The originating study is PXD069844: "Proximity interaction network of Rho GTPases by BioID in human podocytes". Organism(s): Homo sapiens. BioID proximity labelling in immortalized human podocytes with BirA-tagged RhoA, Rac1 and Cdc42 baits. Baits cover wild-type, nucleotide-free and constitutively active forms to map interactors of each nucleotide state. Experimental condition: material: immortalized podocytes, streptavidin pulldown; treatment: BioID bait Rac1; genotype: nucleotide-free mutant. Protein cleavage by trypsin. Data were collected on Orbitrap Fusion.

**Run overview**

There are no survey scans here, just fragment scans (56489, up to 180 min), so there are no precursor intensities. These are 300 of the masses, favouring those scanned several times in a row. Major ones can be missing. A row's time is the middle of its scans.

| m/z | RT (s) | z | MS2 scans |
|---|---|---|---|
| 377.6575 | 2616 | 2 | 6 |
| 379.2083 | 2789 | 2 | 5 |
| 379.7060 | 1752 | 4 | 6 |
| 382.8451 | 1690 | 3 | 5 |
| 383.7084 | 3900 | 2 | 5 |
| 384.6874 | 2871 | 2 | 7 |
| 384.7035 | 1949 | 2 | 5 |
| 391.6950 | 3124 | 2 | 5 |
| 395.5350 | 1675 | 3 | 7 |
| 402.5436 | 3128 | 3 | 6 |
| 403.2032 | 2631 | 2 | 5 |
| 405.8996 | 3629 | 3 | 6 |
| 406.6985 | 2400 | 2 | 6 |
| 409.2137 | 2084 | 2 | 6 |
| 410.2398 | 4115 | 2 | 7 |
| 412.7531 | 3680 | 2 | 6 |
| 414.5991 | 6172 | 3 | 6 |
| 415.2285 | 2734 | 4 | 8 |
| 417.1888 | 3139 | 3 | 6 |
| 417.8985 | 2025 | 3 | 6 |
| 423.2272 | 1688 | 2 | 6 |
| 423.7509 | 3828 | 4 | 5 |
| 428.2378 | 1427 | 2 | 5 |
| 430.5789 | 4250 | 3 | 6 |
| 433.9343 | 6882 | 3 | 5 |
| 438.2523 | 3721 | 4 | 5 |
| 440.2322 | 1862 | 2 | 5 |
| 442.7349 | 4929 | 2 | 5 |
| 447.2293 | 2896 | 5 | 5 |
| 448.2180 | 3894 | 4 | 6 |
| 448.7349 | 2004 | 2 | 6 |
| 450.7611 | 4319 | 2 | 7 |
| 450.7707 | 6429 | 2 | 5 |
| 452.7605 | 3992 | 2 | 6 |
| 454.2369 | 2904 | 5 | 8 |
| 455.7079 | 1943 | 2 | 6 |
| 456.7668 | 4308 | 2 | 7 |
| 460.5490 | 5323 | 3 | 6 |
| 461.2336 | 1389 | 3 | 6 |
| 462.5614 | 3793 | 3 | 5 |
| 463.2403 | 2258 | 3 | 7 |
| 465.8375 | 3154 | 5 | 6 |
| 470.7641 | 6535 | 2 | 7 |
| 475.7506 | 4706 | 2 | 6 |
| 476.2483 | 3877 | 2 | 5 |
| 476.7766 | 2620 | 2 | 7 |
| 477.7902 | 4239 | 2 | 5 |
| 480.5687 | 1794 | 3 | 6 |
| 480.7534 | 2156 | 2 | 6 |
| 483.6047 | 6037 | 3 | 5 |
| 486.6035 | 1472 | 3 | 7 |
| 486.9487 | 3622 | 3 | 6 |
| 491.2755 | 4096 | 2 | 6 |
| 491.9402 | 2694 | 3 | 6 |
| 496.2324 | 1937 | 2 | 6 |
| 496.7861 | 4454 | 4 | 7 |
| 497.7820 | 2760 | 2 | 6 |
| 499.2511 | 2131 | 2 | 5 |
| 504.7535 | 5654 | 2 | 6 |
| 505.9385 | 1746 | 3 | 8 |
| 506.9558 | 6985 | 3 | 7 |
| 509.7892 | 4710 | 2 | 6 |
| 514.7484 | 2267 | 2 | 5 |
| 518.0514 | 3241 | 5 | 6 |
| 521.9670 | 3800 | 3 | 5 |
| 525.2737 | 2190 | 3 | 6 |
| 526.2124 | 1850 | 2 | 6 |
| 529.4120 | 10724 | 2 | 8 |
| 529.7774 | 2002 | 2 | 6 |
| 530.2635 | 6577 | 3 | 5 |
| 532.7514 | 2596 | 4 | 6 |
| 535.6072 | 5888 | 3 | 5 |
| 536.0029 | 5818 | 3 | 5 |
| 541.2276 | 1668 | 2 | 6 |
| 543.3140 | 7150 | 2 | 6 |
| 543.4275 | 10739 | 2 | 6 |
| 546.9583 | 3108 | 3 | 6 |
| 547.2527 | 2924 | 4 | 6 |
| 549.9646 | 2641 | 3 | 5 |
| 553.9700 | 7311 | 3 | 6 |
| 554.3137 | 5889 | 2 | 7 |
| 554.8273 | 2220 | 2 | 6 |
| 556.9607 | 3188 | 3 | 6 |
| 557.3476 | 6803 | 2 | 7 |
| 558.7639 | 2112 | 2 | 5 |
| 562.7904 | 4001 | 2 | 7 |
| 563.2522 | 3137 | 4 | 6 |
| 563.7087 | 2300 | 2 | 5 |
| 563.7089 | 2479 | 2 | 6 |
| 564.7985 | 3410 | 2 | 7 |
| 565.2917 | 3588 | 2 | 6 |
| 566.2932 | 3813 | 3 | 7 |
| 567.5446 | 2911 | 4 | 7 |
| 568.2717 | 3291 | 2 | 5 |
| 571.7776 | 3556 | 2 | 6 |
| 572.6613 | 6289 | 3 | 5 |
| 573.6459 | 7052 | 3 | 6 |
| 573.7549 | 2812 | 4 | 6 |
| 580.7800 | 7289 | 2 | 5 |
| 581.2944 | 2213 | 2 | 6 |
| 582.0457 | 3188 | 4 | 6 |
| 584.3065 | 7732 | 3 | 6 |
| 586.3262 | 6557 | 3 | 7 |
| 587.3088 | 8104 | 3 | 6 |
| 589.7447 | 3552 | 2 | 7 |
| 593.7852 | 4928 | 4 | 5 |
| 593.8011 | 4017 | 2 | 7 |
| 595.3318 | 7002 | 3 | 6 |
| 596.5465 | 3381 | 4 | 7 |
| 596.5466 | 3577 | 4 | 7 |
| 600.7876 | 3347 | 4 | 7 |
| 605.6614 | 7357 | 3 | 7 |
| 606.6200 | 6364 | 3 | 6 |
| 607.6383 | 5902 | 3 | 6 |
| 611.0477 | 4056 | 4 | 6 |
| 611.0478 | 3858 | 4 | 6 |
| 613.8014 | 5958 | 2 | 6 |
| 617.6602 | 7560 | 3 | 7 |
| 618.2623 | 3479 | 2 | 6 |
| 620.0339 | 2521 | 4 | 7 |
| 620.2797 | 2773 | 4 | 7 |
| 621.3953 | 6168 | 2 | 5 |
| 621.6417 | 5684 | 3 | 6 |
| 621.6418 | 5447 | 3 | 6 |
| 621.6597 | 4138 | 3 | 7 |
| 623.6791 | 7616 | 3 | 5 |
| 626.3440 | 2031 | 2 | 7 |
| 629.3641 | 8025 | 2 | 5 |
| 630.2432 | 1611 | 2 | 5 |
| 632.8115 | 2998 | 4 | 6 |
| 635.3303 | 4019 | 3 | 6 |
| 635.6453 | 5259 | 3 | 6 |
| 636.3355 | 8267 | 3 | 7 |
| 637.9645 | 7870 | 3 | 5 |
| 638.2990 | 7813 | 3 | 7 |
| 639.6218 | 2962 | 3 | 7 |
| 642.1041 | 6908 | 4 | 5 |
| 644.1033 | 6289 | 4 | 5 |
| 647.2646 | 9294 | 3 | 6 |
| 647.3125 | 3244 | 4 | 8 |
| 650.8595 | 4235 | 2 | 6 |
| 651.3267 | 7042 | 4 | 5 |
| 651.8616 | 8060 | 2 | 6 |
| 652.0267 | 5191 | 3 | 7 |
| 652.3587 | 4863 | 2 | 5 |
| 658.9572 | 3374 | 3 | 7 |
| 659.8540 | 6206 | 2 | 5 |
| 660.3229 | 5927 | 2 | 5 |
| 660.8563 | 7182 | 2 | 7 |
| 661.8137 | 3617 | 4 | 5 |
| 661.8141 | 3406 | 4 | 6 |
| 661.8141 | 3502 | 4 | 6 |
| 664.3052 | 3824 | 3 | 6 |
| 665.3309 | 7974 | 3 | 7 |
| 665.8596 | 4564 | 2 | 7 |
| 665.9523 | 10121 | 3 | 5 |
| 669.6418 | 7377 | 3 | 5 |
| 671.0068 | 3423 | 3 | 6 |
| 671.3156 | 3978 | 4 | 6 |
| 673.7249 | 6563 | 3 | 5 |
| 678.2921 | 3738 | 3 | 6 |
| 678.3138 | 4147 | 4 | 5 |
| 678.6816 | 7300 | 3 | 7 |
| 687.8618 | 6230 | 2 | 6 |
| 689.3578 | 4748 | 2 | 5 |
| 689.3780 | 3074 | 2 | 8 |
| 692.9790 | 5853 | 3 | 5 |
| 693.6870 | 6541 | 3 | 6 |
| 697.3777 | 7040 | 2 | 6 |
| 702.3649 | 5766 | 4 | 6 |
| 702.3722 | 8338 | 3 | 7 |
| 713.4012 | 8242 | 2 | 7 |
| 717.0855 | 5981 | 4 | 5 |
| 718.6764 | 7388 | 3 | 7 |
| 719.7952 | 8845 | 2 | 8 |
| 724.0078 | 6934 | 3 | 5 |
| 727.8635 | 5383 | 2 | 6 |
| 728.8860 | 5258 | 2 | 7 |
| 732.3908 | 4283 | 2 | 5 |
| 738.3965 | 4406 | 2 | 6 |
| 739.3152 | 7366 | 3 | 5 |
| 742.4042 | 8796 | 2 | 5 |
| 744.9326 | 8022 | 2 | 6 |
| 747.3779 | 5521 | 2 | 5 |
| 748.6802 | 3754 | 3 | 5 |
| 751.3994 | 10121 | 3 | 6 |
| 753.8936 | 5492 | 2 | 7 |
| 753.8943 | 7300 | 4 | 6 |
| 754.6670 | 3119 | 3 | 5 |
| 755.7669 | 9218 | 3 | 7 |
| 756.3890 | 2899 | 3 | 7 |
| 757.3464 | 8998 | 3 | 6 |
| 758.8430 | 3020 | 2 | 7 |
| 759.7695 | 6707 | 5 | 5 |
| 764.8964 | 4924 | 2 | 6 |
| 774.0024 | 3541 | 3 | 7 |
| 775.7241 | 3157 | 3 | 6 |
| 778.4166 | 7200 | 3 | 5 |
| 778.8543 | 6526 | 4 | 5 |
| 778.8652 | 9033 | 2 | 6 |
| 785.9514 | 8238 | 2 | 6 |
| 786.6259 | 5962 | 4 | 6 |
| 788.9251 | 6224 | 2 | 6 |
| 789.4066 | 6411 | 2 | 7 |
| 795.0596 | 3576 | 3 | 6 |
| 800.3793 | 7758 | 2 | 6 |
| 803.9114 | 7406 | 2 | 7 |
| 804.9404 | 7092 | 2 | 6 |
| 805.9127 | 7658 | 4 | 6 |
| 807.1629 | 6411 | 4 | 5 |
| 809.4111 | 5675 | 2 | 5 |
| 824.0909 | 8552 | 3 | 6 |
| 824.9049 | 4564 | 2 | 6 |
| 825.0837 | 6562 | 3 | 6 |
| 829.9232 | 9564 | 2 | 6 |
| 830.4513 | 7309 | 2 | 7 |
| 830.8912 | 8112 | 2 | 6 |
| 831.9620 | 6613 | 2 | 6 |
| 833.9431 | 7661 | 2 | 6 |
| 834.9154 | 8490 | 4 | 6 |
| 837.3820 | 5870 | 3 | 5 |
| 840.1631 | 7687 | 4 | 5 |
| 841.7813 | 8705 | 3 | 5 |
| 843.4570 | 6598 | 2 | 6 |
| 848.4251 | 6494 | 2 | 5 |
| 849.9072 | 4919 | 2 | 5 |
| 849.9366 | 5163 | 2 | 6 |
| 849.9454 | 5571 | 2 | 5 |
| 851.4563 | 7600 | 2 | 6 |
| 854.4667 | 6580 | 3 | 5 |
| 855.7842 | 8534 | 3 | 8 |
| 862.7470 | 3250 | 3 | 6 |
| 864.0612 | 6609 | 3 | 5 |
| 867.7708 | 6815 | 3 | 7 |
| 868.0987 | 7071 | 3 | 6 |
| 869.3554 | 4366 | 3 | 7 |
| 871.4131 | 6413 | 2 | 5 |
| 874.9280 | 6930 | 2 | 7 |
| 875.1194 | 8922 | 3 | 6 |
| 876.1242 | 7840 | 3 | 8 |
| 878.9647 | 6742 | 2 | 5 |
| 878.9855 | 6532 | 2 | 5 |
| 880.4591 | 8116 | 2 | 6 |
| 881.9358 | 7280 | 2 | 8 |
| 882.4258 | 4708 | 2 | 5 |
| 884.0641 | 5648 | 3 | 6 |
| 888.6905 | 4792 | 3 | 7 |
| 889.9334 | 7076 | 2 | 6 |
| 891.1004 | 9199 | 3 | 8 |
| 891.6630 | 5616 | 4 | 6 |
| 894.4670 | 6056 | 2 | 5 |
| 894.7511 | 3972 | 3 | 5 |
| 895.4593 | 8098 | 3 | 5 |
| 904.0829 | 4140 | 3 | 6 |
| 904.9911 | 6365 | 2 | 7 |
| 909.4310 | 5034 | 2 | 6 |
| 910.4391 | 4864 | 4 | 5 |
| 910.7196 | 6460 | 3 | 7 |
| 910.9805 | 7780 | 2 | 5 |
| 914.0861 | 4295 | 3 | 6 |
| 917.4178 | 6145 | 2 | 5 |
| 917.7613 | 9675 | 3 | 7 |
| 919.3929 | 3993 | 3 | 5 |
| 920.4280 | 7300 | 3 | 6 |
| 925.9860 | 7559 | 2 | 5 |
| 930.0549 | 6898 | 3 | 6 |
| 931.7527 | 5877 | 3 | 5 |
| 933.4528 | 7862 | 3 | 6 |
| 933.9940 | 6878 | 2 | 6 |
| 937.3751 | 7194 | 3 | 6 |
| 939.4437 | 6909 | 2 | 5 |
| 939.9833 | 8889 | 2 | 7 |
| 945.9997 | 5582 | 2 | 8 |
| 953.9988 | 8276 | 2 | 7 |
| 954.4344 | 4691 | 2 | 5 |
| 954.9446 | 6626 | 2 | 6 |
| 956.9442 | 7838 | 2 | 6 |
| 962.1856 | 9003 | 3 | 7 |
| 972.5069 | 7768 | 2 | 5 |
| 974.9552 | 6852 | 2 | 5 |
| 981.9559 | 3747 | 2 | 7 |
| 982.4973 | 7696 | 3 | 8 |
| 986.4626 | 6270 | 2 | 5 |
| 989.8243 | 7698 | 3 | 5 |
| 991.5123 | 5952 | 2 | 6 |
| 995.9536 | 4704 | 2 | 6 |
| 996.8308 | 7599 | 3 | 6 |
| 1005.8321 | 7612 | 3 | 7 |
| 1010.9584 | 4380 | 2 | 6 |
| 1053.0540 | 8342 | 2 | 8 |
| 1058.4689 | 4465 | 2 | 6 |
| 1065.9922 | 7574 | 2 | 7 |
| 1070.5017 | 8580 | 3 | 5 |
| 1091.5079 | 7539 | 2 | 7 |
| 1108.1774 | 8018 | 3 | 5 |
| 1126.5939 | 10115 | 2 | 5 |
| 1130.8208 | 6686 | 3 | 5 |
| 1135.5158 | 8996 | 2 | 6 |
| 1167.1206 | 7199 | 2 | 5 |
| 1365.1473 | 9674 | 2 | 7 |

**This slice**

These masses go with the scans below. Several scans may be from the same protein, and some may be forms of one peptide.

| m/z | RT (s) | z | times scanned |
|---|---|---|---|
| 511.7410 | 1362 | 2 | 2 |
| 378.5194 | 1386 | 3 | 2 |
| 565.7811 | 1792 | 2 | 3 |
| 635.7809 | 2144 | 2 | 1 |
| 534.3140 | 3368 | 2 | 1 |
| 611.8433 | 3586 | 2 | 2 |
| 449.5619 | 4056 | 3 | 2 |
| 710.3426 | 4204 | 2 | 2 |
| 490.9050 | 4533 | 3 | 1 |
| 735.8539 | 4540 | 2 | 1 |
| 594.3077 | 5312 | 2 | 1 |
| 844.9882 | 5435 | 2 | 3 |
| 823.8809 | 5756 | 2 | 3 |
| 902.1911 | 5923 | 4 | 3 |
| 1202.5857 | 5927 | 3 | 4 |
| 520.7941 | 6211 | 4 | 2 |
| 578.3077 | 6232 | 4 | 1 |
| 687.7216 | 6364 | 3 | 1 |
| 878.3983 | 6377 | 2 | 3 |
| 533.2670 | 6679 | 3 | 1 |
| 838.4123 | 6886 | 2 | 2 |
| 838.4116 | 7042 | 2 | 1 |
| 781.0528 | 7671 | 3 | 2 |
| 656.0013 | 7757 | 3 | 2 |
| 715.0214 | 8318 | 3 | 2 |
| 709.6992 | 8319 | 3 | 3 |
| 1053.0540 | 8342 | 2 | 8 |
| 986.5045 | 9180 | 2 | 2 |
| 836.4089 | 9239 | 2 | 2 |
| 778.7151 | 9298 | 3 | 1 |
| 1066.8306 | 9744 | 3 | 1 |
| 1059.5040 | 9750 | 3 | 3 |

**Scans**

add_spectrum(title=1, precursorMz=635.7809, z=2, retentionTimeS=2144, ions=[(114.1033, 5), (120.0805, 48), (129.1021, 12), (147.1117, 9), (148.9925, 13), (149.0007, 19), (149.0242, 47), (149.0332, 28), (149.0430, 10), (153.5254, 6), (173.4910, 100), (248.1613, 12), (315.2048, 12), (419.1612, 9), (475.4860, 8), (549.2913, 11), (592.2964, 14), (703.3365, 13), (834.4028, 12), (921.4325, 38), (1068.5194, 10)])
ID: DSFSNQNTETK
Posterior probability: 99%
Not ruled out: nothing close
From: Rho GTPase-activating protein 7 (DLC1, Q96QB1)
Ion assignments:
120.0805	F immonium
921.4325	y8+
592.2964	y5+
129.1021	y1-H2O+
834.4028	y7+
248.1613	y2+
419.1612	b4-H2O+
147.1117	y1+

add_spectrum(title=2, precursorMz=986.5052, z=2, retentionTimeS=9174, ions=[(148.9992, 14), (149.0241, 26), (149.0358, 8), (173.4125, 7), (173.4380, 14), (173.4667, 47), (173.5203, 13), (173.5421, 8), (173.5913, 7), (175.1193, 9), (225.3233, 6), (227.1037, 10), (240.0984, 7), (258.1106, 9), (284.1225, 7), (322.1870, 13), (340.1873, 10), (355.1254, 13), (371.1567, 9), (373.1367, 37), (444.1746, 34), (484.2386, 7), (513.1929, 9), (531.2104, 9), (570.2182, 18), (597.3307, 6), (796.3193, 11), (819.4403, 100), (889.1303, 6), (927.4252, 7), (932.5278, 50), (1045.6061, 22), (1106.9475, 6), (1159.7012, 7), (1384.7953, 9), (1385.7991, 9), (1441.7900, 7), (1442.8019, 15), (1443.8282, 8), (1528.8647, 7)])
ID: (fo)-TQDASGPELILPASIEFR
Posterior probability: 85%
Not ruled out: nothing close
From: Afadin (AFDN, P55196)
Ion assignments:
819.4403	y7+
932.5278	y8+
373.1367	b3+
444.1746	b4+
1045.6061	y9+
570.2182	b6-H2O+
322.1870	y2+
355.1254	b3-H2O+
796.3193	b8-H2O+
340.1873	int. PEL
227.1037	int. PE
513.1929	b5-H2O+
531.2104	b5+
258.1106	b2+
1385.7991	y12+ iso1
371.1567	int. SGPE
175.1193	y1+
1384.7953	y12+
1441.7900	y13+
1528.8647	y14+
927.4252	b9+
240.0984	b2-H2O+

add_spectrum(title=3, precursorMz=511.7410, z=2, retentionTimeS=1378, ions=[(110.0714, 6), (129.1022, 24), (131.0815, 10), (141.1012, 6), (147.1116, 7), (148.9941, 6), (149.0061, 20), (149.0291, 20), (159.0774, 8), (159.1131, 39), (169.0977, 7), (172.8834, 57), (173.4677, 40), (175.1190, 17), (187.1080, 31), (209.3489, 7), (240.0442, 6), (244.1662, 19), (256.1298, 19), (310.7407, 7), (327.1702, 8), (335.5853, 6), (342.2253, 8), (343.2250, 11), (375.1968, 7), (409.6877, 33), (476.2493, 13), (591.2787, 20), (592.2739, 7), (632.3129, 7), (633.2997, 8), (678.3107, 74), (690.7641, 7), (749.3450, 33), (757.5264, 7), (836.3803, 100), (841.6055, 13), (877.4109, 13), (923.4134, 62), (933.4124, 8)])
ID: VSSASS(fo)TAER
Posterior probability: 85%
Not ruled out: nothing close
From: Afadin (AFDN, P55196)
Ion assignments:
836.3803	y8+
678.3107	y6+
923.4134	y9+
159.1131	a2+
409.6877	y8-H2O++
749.3450	y7+
187.1080	b2+
591.2787	y5+
256.1298	b3-H2O+
175.1190	y1+
476.2493	y4+
131.0815	int. SA-CO
327.1702	b4-H2O+
159.0774	int. SA
375.1968	y3+
169.0977	b2-H2O+

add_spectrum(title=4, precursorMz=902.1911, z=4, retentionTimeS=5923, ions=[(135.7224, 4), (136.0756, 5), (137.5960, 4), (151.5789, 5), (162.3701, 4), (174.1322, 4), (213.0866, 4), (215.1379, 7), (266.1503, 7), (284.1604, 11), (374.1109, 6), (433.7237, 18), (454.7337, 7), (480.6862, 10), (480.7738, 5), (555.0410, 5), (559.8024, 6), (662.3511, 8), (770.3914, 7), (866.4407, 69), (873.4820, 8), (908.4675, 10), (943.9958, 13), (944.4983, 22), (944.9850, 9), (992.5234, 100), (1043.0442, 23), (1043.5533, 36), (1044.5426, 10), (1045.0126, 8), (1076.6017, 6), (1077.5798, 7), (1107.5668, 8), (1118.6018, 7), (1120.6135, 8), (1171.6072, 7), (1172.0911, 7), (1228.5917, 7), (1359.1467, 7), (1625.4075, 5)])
ID: ITSVSTGNLC(cm)TEEQTPPPRPEAYPIPTQTYTR
Posterior probability: 60%
Not ruled out: nothing close
From: Afadin (AFDN, P55196), if the peptide is right
Ion assignments:
992.5234	y17++
866.4407	y7+
1043.5533	y18++ iso1
1043.0442	y18++
944.4983	y16++ iso1
433.7237	y7++
943.9958	y16++
284.1604	b3-H2O+
1171.6072	y20++
215.1379	b2+
136.0756	Y immonium

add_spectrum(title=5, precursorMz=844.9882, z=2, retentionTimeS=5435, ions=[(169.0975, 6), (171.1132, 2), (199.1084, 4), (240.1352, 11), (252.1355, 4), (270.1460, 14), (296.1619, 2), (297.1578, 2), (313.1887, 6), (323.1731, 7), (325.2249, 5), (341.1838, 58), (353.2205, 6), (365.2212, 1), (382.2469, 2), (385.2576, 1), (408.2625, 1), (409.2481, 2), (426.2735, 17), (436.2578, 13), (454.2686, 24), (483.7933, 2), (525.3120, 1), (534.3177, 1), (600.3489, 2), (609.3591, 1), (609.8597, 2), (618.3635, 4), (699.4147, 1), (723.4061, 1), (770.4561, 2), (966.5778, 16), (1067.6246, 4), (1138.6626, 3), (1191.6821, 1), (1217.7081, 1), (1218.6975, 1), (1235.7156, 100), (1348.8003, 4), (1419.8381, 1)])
ID: TPAAIPATPVAVSQPIR
Posterior probability: 99%
Not ruled out: nothing close
From: Afadin (AFDN, P55196)
Ion assignments:
1235.7156	y12+
341.1838	b4+
454.2686	b5+
426.2735	a5+
966.5778	y9+
270.1460	b3+
436.2578	b5-H2O+
240.1352	int. PAA
323.1731	b4-H2O+
353.2205	int. PAAI
313.1887	a4+
169.0975	int. PA
1067.6246	y10+
199.1084	b2+
618.3635	y12++
1348.8003	y13+
252.1355	b3-H2O+
1138.6626	y11+
171.1132	a2+
600.3489	y5+
770.4561	y7+
483.7933	y9++
609.8597	y12-H2O++ iso1
609.3591	y12-H2O++
385.2576	y3+
1419.8381	y14+
534.3177	y10++
1218.6975	y12-NH3+
1217.7081	y12-H2O+
525.3120	y10-H2O++
699.4147	y6+
723.4061	b8+

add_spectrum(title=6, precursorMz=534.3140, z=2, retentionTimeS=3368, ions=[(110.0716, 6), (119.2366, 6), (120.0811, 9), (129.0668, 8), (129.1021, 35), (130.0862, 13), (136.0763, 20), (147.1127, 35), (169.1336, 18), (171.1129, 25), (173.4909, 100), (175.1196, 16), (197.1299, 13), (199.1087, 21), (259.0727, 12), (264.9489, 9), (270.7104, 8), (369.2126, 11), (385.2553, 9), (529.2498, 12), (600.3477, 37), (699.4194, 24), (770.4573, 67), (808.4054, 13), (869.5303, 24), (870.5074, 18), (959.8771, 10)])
Against scan 5, the neutral mass is about 621.35 Da lighter. Shared peaks include that scan's b2+, y3+, y5+, y6+ and y7+.
ID: TPVAVSQPIR
Posterior probability: 99%
Not ruled out: nothing close
From: Afadin (AFDN, P55196)
Ion assignments:
770.4573	y7+
600.3477	y5+
171.1129	a2+
699.4194	y6+
869.5303	y8+
199.1087	b2+
169.1336	int. PV-CO
175.1196	y1+
197.1299	int. PV
369.2126	b4+
385.2553	y3+

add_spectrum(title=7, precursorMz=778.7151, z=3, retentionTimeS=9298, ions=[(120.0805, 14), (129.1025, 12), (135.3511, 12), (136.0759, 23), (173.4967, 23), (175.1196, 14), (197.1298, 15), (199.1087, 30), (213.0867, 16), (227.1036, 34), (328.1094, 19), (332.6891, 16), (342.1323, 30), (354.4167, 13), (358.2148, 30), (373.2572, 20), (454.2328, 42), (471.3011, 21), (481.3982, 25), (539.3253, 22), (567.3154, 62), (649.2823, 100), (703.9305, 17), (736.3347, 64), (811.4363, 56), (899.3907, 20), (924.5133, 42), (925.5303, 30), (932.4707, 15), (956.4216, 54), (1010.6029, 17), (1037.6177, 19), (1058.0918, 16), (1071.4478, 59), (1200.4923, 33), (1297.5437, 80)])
ID: PDLQLPFLLPEDGYSC(cm)DVVR
Posterior probability: 99%
Not ruled out: nothing close
From: Afadin (AFDN, P55196)
Ion assignments:
649.2823	y11++
1297.5437	y11+
736.3347	y6+
567.3154	b5+
1071.4478	y9+
811.4363	b7+
956.4216	y8+
924.5133	b8+
454.2328	b4+
227.1036	int. PE
1200.4923	y10+
342.1323	int. PED
199.1087	int. PE-CO
358.2148	int. LPF
136.0759	Y immonium
539.3253	a5+
471.3011	int. LPFL
373.2572	y3+
899.3907	y7+
1037.6177	b9+
213.0867	b2+
175.1196	y1+
120.0805	F immonium

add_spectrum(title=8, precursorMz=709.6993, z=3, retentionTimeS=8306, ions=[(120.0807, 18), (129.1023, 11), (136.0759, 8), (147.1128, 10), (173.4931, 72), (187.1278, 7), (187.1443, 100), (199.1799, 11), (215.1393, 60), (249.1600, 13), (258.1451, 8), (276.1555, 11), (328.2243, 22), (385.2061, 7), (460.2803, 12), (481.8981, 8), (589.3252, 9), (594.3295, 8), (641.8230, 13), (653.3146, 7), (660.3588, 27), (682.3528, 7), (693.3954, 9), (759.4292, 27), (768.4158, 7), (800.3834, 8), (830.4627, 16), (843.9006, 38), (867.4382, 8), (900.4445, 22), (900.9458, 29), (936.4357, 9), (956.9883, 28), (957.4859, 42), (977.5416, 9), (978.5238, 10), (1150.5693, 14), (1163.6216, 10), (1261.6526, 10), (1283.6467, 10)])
ID: TILLSTTDPADFAVAEALEK plus a sodium ion in place of a proton (+21.982 Da), site not determined
Posterior probability: 90%
Not ruled out: nothing close
From: Afadin (AFDN, P55196)
Ion assignments:
187.1443	a2+
215.1393	b2+
957.4859	y18++ iso1
843.9006	y16++
900.9458	y17++ iso1
956.9883	y18++
759.4292	y7+
660.3588	y6+
900.4445	y17++
328.2243	b3+
120.0807	F immonium
830.4627	y8+
1150.5693	b11+
641.8230	y12++
460.2803	y4+
276.1555	y2+
129.1023	y1-H2O+
147.1128	y1+
589.3252	y5+
977.5416	y9+
258.1451	y2-H2O+
800.3834	y15++

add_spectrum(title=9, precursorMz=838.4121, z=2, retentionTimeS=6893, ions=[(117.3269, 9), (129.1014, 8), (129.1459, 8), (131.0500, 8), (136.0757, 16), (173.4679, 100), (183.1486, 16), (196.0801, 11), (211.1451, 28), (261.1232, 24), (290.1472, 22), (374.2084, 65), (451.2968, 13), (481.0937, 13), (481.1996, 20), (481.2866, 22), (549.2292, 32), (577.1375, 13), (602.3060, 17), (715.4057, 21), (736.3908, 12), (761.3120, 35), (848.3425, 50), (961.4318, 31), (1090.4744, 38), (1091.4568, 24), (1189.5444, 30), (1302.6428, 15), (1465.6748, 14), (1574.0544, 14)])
ID: LPYLVELSPDGSDS(fo)R
Posterior probability: 85%
Not ruled out: nothing close
From: a variant or close relative of Afadin (AFDN, P55196)
Ion assignments:
374.2084	b3+
848.3425	y8+
1090.4744	y10+
761.3120	y7+
549.2292	y5+
961.4318	y9+
1189.5444	y11+
211.1451	b2+
261.1232	int. PY
290.1472	y2+
715.4057	b6+
136.0757	Y immonium
183.1486	a2+
1302.6428	y12+
1465.6748	y13+

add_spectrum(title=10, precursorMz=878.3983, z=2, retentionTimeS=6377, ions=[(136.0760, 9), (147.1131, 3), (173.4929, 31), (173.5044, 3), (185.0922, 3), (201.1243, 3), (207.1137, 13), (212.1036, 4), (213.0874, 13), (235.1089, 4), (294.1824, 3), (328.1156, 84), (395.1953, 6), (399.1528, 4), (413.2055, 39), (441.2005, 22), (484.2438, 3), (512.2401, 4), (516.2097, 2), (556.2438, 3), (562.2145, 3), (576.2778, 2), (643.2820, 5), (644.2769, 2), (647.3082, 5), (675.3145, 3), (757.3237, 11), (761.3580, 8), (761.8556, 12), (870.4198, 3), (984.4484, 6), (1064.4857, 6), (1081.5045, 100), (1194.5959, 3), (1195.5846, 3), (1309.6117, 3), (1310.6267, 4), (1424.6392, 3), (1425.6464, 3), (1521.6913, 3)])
ID: YAPDDIPNINSTC(cm)FK
Posterior probability: 99%
Not ruled out: nothing close
From: Afadin (AFDN, P55196)
Ion assignments:
1081.5045	y9+
328.1156	int. PDD
441.2005	int. PDDI
213.0874	int. PD
207.1137	a2+
761.8556	y13++ iso1
757.3237	y6+
136.0760	Y immonium
761.3580	y13++
1064.4857	y9-NH3+
984.4484	y8+
643.2820	y5+
235.1089	b2+
399.1528	int. APDD
212.1036	int. PN
870.4198	y7+
185.0922	int. PD-CO
1194.5959	y10+
294.1824	y2+
1309.6117	y11+
1425.6464	y12+ iso1
1424.6392	y12+
556.2438	y4+
1521.6913	y13+
562.2145	b5+
147.1131	y1+

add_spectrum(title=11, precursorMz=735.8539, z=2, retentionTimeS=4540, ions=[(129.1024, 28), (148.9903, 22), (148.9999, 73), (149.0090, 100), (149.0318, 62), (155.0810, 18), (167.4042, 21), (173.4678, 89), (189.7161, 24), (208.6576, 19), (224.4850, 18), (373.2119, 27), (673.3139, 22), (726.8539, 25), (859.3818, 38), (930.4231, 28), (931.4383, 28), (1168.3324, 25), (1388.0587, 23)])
ID: QGLELAADC(cm)HLSR
Posterior probability: 90%
Not ruled out: nothing close
From: Afadin (AFDN, P55196)
Ion assignments:
859.3818	y7+
930.4231	y8+
726.8539	precursor-H2O++
673.3139	y5+

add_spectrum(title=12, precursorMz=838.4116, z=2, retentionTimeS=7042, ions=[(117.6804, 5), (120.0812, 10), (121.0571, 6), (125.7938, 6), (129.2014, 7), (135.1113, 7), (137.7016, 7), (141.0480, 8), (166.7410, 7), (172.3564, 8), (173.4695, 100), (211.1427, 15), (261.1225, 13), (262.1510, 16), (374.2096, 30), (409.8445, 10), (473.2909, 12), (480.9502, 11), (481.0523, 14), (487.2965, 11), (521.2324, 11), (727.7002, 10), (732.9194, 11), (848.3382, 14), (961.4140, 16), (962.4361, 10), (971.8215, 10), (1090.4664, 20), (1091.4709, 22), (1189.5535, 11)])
The same precursor as scan 9, but 2 min later. A modification may sit on another residue here, which would move the fragments between the two sites. Recurring here: that scan's b2+, b3+, y8+, y9+, y10+ and y11+.
ID: LPYLVELS(fo)PDGSDSR
Posterior probability: 85%
Not ruled out: nothing close
From: a variant or close relative of Afadin (AFDN, P55196)
Ion assignments:
374.2096	b3+
1091.4709	y10+ iso1
1090.4664	y10+
262.1510	y2+
961.4140	y9+
211.1427	b2+
848.3382	y8+
1189.5535	y11+
487.2965	b4+
521.2324	y5+

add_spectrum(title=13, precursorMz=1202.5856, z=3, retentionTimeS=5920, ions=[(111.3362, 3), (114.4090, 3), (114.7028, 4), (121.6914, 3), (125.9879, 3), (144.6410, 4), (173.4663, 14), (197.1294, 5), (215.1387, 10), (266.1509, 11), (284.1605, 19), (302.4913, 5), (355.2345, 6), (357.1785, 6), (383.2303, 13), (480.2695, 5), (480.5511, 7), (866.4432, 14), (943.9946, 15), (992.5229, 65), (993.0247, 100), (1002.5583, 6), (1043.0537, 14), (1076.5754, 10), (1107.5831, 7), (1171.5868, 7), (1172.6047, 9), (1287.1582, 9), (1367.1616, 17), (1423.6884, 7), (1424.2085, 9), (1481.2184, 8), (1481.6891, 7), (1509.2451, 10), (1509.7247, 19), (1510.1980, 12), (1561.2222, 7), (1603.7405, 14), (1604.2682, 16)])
ID: ITSVSTGNLC(cm)TEEQTPPPRPEAYPIPTQTYTR
Posterior probability: 90%
Not ruled out: nothing close
From: Afadin (AFDN, P55196)
Ion assignments:
993.0247	y17++ iso1
992.5229	y17++
284.1605	b3-H2O+
1367.1616	y23++
943.9946	y16++
1043.0537	y18++
866.4432	y7+
383.2303	b4-H2O+
1509.2451	y26++
215.1387	b2+
1076.5754	y9+
1171.5868	y20++
1423.6884	y24++
197.1294	b2-H2O+

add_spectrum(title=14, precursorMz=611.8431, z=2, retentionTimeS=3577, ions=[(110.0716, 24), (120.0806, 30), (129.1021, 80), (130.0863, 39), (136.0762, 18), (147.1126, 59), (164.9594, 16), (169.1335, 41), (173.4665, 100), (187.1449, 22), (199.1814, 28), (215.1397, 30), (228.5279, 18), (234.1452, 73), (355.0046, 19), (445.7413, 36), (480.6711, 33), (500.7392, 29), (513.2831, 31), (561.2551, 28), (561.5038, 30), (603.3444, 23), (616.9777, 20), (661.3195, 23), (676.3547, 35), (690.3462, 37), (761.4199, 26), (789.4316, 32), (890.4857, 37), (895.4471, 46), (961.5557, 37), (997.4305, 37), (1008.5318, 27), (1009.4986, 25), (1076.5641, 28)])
ID: RDLQYITVSK
Posterior probability: 99%
Not ruled out: nothing close
From: Afadin (AFDN, P55196)
Ion assignments:
129.1021	y1-H2O+
234.1452	y2+
147.1126	y1+
130.0863	y1-NH3+
890.4857	b7+
445.7413	b7++
676.3547	b5+
789.4316	b6+
513.2831	b4+
1076.5641	b9+
603.3444	precursor-NH3++
136.0762	Y immonium

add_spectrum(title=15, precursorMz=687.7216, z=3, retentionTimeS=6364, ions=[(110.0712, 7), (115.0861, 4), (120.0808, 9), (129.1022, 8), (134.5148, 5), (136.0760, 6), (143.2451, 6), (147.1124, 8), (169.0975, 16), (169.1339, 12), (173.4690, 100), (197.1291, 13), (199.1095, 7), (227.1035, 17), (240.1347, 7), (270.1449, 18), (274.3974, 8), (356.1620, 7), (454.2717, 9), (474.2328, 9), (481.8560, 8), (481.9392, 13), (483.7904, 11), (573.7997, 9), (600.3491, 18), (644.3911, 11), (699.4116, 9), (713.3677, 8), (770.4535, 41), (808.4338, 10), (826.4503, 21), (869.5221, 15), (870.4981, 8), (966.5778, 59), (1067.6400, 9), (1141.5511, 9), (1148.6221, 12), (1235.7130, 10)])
Against scan 5, this peptide measures about 372.18 Da heavier. Shared peaks include that scan's y5+, y6+, y7+, y9+, y9++, y10+ and y12+. Shifted by that mass: scan 5's b4+ to 713.3677 (b6+ here), b5+ to 826.4503 (b7+ here).
ID: WK(cm)TPAAIPATPVAVSQPIR
Posterior probability: 75%
Not ruled out: nothing close
From: Afadin (AFDN, P55196), if the peptide is right
Ion assignments:
966.5778	y9+
770.4535	y7+
826.4503	b7+
270.1449	int. TPA
600.3491	y5+
169.0975	int. PA
869.5221	y8+
197.1291	int. PV
169.1339	int. PV-CO
483.7904	y9++
1235.7130	y12+
808.4338	b7-H2O+
699.4116	y6+
474.2328	b3+
1067.6400	y10+
713.3677	b6+
199.1095	int. TP
356.1620	b2-NH3+
240.1347	int. PAA

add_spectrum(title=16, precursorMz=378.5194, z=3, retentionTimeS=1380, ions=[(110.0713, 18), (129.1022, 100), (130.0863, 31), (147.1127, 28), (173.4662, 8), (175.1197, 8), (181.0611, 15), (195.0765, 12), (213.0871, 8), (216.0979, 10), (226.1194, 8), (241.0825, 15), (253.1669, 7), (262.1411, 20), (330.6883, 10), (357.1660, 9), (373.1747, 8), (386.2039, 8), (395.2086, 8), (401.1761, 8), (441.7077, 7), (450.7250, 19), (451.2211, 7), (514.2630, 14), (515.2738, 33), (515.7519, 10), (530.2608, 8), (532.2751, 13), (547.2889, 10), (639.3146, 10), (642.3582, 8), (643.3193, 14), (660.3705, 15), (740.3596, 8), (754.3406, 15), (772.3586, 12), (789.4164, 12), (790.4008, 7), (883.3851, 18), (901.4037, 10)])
ID: SQEELREDK
Posterior probability: 99%
Not ruled out: nothing close
From: Afadin (AFDN, P55196)
Ion assignments:
129.1022	y1-H2O+
130.0863	y1-NH3+
147.1127	y1+
262.1411	y2+
450.7250	y7-H2O++
660.3705	y5+
514.2630	int. LRED
789.4164	y6+
547.2889	y4+
330.6883	y5++
216.0979	b2+
530.2608	y4-NH3+
401.1761	int. RED
386.2039	y6-H2O++
373.1747	y3-H2O+
395.2086	y6++
642.3582	y5-H2O+
451.2211	y7-NH3++

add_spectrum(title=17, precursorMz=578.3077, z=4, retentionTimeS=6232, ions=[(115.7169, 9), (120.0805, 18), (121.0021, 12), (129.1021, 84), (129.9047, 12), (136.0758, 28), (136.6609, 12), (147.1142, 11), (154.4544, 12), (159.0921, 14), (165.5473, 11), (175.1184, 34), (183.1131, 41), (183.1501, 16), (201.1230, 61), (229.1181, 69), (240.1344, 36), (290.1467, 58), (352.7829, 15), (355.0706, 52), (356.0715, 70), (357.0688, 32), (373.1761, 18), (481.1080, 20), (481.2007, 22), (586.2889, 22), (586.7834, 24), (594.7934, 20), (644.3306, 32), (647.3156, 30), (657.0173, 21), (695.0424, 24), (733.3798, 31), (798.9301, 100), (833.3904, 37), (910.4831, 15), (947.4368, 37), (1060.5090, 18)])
ID: LDIDEKPLVVQLNWNKDDR
Posterior probability: 99%
Not ruled out: nothing close
From: Afadin (AFDN, P55196)
Ion assignments:
798.9301	y13++
229.1181	b2+
201.1230	a2+
290.1467	y2+
947.4368	y7+
833.3904	y6+
175.1184	y1+
644.3306	y10++
647.3156	y5+
586.2889	y9-NH3++
657.0173	y16+++
594.7934	y9++
1060.5090	y8+
159.0921	W immonium

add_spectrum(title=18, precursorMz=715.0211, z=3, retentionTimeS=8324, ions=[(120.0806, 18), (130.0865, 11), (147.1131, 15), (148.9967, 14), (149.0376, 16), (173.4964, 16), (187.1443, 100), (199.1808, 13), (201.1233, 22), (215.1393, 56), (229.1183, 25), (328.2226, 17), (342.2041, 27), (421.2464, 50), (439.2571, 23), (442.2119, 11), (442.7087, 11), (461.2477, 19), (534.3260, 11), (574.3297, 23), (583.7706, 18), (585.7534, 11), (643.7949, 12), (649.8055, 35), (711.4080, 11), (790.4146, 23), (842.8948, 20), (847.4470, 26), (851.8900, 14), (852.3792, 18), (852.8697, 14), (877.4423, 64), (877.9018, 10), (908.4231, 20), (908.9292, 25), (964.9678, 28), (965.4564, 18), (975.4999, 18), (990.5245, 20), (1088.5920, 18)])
ID: TILLSTTDPADFAVAEALEK plus a calcium ion in place of two protons (+37.947 Da), site not determined
Posterior probability: 40%
Not ruled out: nothing close
From: Afadin (AFDN, P55196), if the peptide is right
Ion assignments:
187.1443	a2+
215.1393	b2+
649.8055	y12++
964.9678	y18++
908.9292	y17++ iso1
908.4231	y17++
120.0806	F immonium
328.2226	b3+
147.1131	y1+
851.8900	y16++
130.0865	y1-NH3+

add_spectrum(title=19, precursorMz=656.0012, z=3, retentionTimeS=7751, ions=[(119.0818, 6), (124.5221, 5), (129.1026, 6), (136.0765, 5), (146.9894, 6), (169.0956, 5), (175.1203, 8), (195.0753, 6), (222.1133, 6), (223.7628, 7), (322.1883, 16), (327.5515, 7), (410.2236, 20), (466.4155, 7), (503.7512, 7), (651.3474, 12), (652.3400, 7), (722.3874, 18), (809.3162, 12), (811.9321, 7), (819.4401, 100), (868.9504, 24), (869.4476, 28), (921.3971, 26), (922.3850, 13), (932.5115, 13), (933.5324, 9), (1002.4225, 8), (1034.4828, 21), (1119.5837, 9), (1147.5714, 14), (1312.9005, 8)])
ID: TQDASGPELILPASIEFR and a sodium ion in place of a proton (+21.982 Da), position not fixed by the fragments
Posterior probability: 40%
Not ruled out: nothing close
From: Afadin (AFDN, P55196), if the peptide is right
Ion assignments:
819.4401	y7+
869.4476	y16++ iso1
921.3971	b9+
868.9504	y16++
1034.4828	b10+
410.2236	y7++
722.3874	y6+
322.1883	y2+
1147.5714	b11+
651.3474	y5+
175.1203	y1+

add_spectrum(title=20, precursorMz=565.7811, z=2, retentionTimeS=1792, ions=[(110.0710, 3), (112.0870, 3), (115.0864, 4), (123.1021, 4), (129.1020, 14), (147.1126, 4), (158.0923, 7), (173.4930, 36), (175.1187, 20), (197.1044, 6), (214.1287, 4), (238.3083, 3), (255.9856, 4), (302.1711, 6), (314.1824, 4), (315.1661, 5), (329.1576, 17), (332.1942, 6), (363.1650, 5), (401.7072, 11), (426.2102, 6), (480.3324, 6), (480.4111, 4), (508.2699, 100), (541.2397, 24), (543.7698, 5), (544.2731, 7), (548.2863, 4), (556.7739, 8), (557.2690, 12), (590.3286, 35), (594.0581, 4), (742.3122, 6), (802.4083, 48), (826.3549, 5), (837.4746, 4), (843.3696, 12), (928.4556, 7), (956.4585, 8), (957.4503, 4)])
ID: DGRPDSGGTLR
Posterior probability: 99%
Not ruled out: nothing close
From: Afadin (AFDN, P55196)
Ion assignments:
508.2699	y10++
802.4083	y8+
590.3286	y6+
541.2397	b5+
175.1187	y1+
329.1576	b3+
843.3696	b9+
557.2690	precursor-NH3++
401.7072	y8++
556.7739	precursor-H2O++
956.4585	b10+
928.4556	a10+
158.0923	y1-NH3+
742.3122	b8+
426.2102	b4+
214.1287	int. GR
112.0870	R-NH3 immonium

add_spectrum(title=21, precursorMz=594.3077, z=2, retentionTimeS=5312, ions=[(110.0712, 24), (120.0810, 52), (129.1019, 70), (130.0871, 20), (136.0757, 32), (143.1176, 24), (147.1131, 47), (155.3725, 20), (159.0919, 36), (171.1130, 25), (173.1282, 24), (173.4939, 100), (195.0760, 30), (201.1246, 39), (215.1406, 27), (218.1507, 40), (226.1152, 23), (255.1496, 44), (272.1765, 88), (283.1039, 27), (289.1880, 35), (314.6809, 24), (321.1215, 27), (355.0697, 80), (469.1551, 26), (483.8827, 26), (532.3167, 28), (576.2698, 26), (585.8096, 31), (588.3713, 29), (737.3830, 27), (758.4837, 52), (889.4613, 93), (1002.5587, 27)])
ID: (pyro)-QNGM(ox)GLSIVAAK
Posterior probability: 99%
Not ruled out: nothing close
From: Afadin (AFDN, P55196)
Ion assignments:
129.1019	y1-H2O+
758.4837	y8+
147.1131	y1+
218.1507	y2+
201.1246	y2-NH3+
289.1880	y3+
588.3713	y6+
283.1039	b3+
469.1551	b5-H2O+
130.0871	y1-NH3+

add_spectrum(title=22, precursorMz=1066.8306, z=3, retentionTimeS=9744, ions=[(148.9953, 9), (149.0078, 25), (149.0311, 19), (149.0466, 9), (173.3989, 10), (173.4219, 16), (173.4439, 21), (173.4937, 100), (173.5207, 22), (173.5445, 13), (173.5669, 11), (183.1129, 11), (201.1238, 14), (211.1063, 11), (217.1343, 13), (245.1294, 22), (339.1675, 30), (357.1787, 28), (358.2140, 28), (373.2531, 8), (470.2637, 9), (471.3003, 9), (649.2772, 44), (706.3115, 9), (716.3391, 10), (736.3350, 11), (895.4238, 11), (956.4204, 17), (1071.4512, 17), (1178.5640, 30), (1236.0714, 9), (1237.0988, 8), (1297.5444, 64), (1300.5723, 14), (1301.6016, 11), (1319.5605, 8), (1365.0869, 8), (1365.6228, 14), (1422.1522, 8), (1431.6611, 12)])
ID: EVQLEEDPDLQLPFLLPEDGYSC(cm)DVVR with a sodium ion in place of a proton (+21.982 Da); the site is not settled
Posterior probability: 40%
Not ruled out: nothing close
From: Afadin (AFDN, P55196), if the peptide is right
Ion assignments:
1297.5444	y11+
649.2772	y11++
339.1675	b3-H2O+
1178.5640	y20++
357.1787	b3+
358.2140	int. LPF
245.1294	int. PF
956.4204	y8+
1071.4512	y9+
201.1238	a2+
1300.5723	b11-H2O+
217.1343	int. PF-CO
1431.6611	b12+
736.3350	y6+
211.1063	b2-H2O+
471.3003	int. LPFL
470.2637	b4+
1236.0714	y21++
373.2531	y3+

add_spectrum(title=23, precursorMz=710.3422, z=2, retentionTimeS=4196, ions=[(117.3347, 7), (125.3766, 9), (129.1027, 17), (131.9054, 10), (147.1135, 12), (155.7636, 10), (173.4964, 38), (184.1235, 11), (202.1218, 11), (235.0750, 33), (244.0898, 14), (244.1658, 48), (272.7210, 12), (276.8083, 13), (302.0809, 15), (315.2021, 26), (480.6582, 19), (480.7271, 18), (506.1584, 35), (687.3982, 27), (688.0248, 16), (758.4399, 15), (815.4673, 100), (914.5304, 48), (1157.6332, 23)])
ID: C(cm)TGGEVGATSALAPK
Posterior probability: 99%
Not ruled out: nothing close
From: Large ribosomal subunit protein uL11 (RPL12, P30050)
Ion assignments:
815.4673	y9+
244.1658	y2+
914.5304	y10+
506.1584	b5+
235.0750	a2+
687.3982	y7+
315.2021	y3+
1157.6332	y13+
129.1027	y1-H2O+
758.4399	y8+
302.0809	b3-H2O+
147.1135	y1+

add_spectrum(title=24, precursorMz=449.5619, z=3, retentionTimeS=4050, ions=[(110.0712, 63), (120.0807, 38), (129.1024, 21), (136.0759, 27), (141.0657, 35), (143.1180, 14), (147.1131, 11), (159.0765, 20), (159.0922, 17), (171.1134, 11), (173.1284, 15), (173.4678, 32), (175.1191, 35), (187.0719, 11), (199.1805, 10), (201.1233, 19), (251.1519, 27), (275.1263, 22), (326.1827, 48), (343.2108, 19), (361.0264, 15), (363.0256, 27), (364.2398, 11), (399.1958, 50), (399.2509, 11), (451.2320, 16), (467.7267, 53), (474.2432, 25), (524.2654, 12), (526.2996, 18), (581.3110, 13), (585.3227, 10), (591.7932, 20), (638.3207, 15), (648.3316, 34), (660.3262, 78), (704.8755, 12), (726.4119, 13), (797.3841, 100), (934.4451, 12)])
ID: ADIIHHWNANR
Posterior probability: 99%
Not ruled out: nothing close
From: Afadin (AFDN, P55196)
Ion assignments:
797.3841	y6+
660.3262	y5+
110.0712	H immonium
467.7267	y7++
399.1958	y6++
175.1191	y1+
251.1519	int. IH
474.2432	y4+
275.1263	int. HH
159.0765	a2+
159.0922	W immonium
638.3207	y10++
934.4451	y7+
524.2654	y8++
187.0719	b2+

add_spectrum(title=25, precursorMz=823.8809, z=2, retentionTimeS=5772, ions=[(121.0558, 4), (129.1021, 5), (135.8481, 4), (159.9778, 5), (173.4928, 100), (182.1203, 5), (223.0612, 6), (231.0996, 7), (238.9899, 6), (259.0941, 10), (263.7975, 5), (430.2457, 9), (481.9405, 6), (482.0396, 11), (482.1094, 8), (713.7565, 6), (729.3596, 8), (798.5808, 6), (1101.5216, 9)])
ID: EELSSGDSLSPDPWK
Posterior probability: 90%
Not ruled out: nothing close
From: Afadin (AFDN, P55196)
Ion assignments:
259.0941	b2+
430.2457	y3+
1101.5216	y10+
729.3596	y6+
231.0996	a2+
129.1021	y1-H2O+

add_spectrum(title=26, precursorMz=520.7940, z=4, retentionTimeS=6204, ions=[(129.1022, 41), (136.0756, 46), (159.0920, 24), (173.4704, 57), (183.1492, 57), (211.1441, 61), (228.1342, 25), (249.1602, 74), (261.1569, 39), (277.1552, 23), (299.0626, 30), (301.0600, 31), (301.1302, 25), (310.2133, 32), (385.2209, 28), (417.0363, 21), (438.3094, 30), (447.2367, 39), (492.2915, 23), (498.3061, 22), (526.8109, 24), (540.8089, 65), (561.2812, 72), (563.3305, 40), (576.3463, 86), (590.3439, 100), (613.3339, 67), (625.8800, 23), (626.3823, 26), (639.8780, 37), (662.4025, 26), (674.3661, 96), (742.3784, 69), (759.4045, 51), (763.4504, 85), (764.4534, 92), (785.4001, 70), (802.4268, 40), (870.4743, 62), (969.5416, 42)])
ID: RLDIDEKPLVVQLNWNK
Posterior probability: 99%
Not ruled out: nothing close
From: Afadin (AFDN, P55196)
Ion assignments:
590.3439	b10++
674.3661	y5+
561.2812	y4+
785.4001	y6-NH3+
742.3784	b6+
613.3339	b5+
540.8089	b9++
870.4743	b7+
211.1441	int. PL
183.1492	int. PL-CO
129.1022	y1-H2O+
802.4268	y6+
261.1569	y2+
447.2367	y3+
639.8780	b11++
310.2133	int. PLV
438.3094	int. KPLV
385.2209	b3+
301.1302	int. NW
228.1342	int. VQ
159.0920	W immonium
498.3061	b4+

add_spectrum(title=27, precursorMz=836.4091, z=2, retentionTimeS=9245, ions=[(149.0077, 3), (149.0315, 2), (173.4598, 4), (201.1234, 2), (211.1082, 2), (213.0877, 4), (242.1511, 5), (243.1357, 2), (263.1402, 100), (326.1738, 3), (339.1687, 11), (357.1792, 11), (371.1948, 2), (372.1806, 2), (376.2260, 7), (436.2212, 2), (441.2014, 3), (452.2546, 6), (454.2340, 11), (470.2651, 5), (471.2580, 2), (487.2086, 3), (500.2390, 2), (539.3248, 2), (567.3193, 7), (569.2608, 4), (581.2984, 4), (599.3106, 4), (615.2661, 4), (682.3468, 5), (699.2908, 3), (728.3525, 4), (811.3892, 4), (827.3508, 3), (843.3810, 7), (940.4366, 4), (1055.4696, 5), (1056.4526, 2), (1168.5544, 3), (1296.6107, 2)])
ID: EVQLEEDPDLQLPF
Posterior probability: 99%
Not ruled out: nothing close
From: Afadin (AFDN, P55196)
Ion assignments:
263.1402	y2+
339.1687	b3-H2O+
357.1792	b3+
454.2340	int. PDLQ
567.3193	int. PDLQL
843.3810	b7+
376.2260	y3+
452.2546	b4-H2O+
1055.4696	b9+
242.1511	int. QL
470.2651	b4+
599.3106	b5+
213.0877	int. DP
940.4366	b8+
728.3525	b6+
581.2984	b5-H2O+
1168.5544	b10+
326.1738	int. PDL
487.2086	int. LEED
441.2014	int. DPDL
371.1948	int. QLE
201.1234	a2+
243.1357	int. LE
500.2390	int. QLEE
372.1806	int. LEE
211.1082	b2-H2O+
1296.6107	b11+

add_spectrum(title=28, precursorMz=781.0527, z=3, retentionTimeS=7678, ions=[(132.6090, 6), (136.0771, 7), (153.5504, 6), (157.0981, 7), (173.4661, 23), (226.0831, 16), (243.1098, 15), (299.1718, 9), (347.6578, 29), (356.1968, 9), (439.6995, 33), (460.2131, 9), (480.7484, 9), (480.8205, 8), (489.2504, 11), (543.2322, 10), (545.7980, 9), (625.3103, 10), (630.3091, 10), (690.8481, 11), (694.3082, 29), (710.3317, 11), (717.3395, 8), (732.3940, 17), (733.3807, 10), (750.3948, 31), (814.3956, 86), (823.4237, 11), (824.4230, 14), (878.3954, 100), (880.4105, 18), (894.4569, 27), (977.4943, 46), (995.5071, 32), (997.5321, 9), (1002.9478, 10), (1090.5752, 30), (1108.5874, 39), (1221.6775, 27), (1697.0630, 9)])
ID: (pyro)-QGAIYHGLATLLNQPSPM(ox)M(ox)QR
Posterior probability: 90%
Not ruled out: nothing close
From: Afadin (AFDN, P55196)
Ion assignments:
878.3954	y7+
814.3956	y7-CH4SO+
977.4943	b10-H2O+
1108.5874	b11+
439.6995	y7++
995.5071	b10+
1090.5752	b11-H2O+
347.6578	y5++
694.3082	y5+
1221.6775	b12+
894.4569	b9+
732.3940	b14++
243.1098	int. NQ
489.2504	b10-H2O++
823.4237	b8+
710.3317	b7+
630.3091	y5-CH4SO+
356.1968	int. LNQ
545.7980	b11-H2O++
717.3395	y6-CH4SO+
136.0771	Y immonium

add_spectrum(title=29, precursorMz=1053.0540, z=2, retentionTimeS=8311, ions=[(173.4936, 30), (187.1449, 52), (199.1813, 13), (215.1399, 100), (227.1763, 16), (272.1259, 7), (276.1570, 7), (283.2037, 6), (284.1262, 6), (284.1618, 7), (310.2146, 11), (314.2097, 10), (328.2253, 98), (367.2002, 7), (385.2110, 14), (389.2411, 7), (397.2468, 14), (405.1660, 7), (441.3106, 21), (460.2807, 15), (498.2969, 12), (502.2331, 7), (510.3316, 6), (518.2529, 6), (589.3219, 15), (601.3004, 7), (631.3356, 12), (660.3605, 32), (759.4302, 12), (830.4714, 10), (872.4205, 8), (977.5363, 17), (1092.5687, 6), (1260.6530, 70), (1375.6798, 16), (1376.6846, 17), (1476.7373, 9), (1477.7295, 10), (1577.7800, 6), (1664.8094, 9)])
Against scan 8, this peptide measures about 21.98 Da lighter. Recurring here: that scan's b3+, y2+, y4+, y5+, y6+, y7+, y8+ and y9+.
ID: TILLSTTDPADFAVAEALEK
Posterior probability: 99%
Not ruled out: nothing close
From: Afadin (AFDN, P55196)
Ion assignments:
215.1399	b2+
328.2253	b3+
1260.6530	y12+
187.1449	a2+
660.3605	y6+
441.3106	b4+
977.5363	y9+
1376.6846	y13+ iso1
227.1763	int. IL
1375.6798	y13+
460.2807	y4+
589.3219	y5+
385.2110	int. AEAL
199.1813	int. IL-CO
759.4302	y7+
310.2146	b3-H2O+
314.2097	int. LLS
1477.7295	y14+ iso1
830.4714	y8+
1664.8094	y16+
1476.7373	y14+
272.1259	int. AEA
389.2411	y3+
601.3004	int. PADFAV
405.1660	int. STTD
502.2331	int. PADFA
276.1570	y2+
1092.5687	y10+
510.3316	b5-H2O+
1577.7800	y15+
284.1262	int. DPA

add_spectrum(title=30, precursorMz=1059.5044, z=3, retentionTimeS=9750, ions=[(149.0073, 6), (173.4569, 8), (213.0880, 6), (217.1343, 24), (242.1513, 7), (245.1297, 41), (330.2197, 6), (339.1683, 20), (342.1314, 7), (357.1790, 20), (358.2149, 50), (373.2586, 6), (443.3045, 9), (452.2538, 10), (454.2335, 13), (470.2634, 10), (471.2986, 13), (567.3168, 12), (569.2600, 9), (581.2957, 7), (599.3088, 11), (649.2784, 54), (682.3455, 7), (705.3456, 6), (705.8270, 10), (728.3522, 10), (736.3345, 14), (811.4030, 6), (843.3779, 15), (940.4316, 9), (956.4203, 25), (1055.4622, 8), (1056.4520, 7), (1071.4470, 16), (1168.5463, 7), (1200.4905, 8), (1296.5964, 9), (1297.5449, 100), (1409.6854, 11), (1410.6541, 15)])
Compared with scan 7, this peptide measures about 842.37 Da heavier. Recurring here: scan 7's y3+, y6+, y8+, y9+, y10+, y11+ and y11++. Shifted by that mass: that scan's b2+ to 1055.4622 (b9+ here), b4+ to 1296.5964 (b11+ here), b5+ to 1409.6854 (b12+ here).
ID: EVQLEEDPDLQLPFLLPEDGYSC(cm)DVVR
Posterior probability: 99%
Not ruled out: nothing close
From: Afadin (AFDN, P55196)
Ion assignments:
1297.5449	y11+
649.2784	y11++
358.2149	int. LPF
245.1297	int. PF
956.4203	y8+
217.1343	int. PF-CO
339.1683	b3-H2O+
357.1790	b3+
1071.4470	y9+
843.3779	b7+
736.3345	y6+
454.2335	int. PDLQ
471.2986	int. LPFL
567.3168	int. PDLQL
599.3088	b5+
1409.6854	b12+
470.2634	b4+
728.3522	b6+
452.2538	b4-H2O+
1296.5964	b11+
940.4316	b8+
1055.4622	b9+
1200.4905	y10+
1168.5463	b10+
242.1513	int. QL
581.2957	b5-H2O+
342.1314	int. EDP
373.2586	y3+
213.0880	int. DP

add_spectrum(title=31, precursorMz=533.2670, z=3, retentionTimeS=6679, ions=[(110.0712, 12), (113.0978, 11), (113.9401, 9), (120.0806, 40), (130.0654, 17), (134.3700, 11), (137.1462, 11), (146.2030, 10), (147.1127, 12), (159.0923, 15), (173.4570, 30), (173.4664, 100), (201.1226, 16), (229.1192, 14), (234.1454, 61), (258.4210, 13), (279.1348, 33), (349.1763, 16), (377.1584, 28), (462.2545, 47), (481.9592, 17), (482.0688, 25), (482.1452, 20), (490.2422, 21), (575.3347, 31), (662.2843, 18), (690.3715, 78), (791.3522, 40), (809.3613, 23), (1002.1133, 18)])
ID: EQHLWDVDLLDSK
Posterior probability: 99%
Not ruled out: nothing close
From: Rho GTPase-activating protein 7 (DLC1, Q96QB1)
Ion assignments:
690.3715	y6+
234.1454	y2+
462.2545	y4+
791.3522	b6-H2O+
575.3347	y5+
377.1584	b3-H2O+
809.3613	b6+
490.2422	b4-H2O+
201.1226	int. DL-CO
349.1763	y3+
159.0923	W immonium
229.1192	int. DL
110.0712	H immonium
147.1127	y1+

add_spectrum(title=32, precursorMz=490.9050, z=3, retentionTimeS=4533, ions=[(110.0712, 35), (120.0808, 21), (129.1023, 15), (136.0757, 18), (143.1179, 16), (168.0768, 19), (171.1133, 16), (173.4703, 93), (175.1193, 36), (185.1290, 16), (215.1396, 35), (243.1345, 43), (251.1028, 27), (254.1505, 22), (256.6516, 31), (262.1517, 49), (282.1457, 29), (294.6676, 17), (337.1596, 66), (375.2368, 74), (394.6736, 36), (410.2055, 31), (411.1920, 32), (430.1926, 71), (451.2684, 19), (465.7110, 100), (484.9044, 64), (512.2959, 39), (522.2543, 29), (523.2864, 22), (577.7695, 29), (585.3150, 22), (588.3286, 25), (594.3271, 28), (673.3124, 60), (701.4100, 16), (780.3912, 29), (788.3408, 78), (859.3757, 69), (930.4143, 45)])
Same neutral mass as scan 11, at another charge and at about the same time. The peaks in common include scan 11's y5+, y7+ and y8+.
ID: QGLELAADC(cm)HLSR
Posterior probability: 99%
Not ruled out: nothing close
From: Afadin (AFDN, P55196)
Ion assignments:
465.7110	y8++
788.3408	y6+
375.2368	y3+
430.1926	y7++
859.3757	y7+
337.1596	y5++
484.9044	precursor-H2O+++
673.3124	y5+
262.1517	y2+
930.4143	y8+
243.1345	int. LE
512.2959	y4+
394.6736	y6++
175.1193	y1+
110.0712	H immonium
215.1396	int. LE-CO
411.1920	b4-NH3+
256.6516	y4++
410.2055	b4-H2O+
282.1457	b3-NH3+
780.3912	b8-H2O+
577.7695	y10-H2O++
522.2543	y9++
594.3271	b6-H2O+
523.2864	b5-H2O+
168.0768	b2-H2O+
171.1133	int. GL
143.1179	int. GL-CO
185.1290	int. LA

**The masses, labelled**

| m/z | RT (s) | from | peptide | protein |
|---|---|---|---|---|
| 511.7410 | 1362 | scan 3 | VSSASS(fo)TAER | AFDN |
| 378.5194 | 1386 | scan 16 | SQEELREDK | AFDN |
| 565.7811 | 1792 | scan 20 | DGRPDSGGTLR | AFDN |
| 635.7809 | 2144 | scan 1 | DSFSNQNTETK | DLC1 |
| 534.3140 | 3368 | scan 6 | TPVAVSQPIR | AFDN |
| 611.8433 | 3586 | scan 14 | RDLQYITVSK | AFDN |
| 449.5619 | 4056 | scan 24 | ADIIHHWNANR | AFDN |
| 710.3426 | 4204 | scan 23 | C(cm)TGGEVGATSALAPK | RPL12 |
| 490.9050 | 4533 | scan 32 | QGLELAADC(cm)HLSR | AFDN |
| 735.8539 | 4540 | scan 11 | QGLELAADC(cm)HLSR | AFDN |
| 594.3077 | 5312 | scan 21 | (pyro)-QNGM(ox)GLSIVAAK | AFDN |
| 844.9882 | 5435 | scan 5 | TPAAIPATPVAVSQPIR | AFDN |
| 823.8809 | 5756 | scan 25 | EELSSGDSLSPDPWK | AFDN |
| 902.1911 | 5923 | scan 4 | ITSVSTGNLC(cm)TEEQTPPPRPEAYPIPTQTYTR (uncertain) | AFDN, if the peptide is right |
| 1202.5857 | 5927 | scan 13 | ITSVSTGNLC(cm)TEEQTPPPRPEAYPIPTQTYTR | AFDN |
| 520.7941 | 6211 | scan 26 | RLDIDEKPLVVQLNWNK | AFDN |
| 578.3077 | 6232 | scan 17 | LDIDEKPLVVQLNWNKDDR | AFDN |
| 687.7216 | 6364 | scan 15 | WK(cm)TPAAIPATPVAVSQPIR (uncertain) | AFDN, if the peptide is right |
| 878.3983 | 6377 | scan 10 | YAPDDIPNINSTC(cm)FK | AFDN |
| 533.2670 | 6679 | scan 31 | EQHLWDVDLLDSK | DLC1 |
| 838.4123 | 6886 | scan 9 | LPYLVELSPDGSDS(fo)R | a variant or close relative of AFDN |
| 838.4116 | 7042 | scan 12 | LPYLVELS(fo)PDGSDSR | a variant or close relative of AFDN |
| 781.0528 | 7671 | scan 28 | (pyro)-QGAIYHGLATLLNQPSPM(ox)M(ox)QR | AFDN |
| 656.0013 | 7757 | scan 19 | TQDASGPELILPASIEFR plus a sodium ion in place of a proton (+21.982 Da), site not determined (only a guess) | AFDN, if the peptide is right |
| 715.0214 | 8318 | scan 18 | TILLSTTDPADFAVAEALEK and a calcium ion in place of two protons (+37.947 Da), position not fixed by the fragments (only a guess) | AFDN, if the peptide is right |
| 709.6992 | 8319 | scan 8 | TILLSTTDPADFAVAEALEK with a sodium ion in place of a proton (+21.982 Da) (unlocalised) | AFDN |
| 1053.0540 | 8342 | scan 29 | TILLSTTDPADFAVAEALEK | AFDN |
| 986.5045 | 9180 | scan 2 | (fo)-TQDASGPELILPASIEFR | AFDN |
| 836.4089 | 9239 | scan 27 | EVQLEEDPDLQLPF | AFDN |
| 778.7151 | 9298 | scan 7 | PDLQLPFLLPEDGYSC(cm)DVVR | AFDN |
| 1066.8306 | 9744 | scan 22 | EVQLEEDPDLQLPFLLPEDGYSC(cm)DVVR + a sodium ion in place of a proton (+21.982 Da) (site open) (only a guess) | AFDN, if the peptide is right |
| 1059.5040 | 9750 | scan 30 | EVQLEEDPDLQLPFLLPEDGYSC(cm)DVVR | AFDN |

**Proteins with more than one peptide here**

- Scans 1 and 31: 2 peptides of Rho GTPase-activating protein 7 (DLC1, Q96QB1). These scans cover residues 1388-1400 and 1513-1523 of its 1528 residues.
- Scans 2, 3, 5, 6, 7, 8, 9, 10, 11, 12, 13, 14, 16, 17, 20, 21, 24, 25, 26, 27, 28, 29, 30 and 32: 21 peptides of Afadin (AFDN, P55196) or of its close relatives. Scans 4, 15, 18, 19 and 22 may belong here too.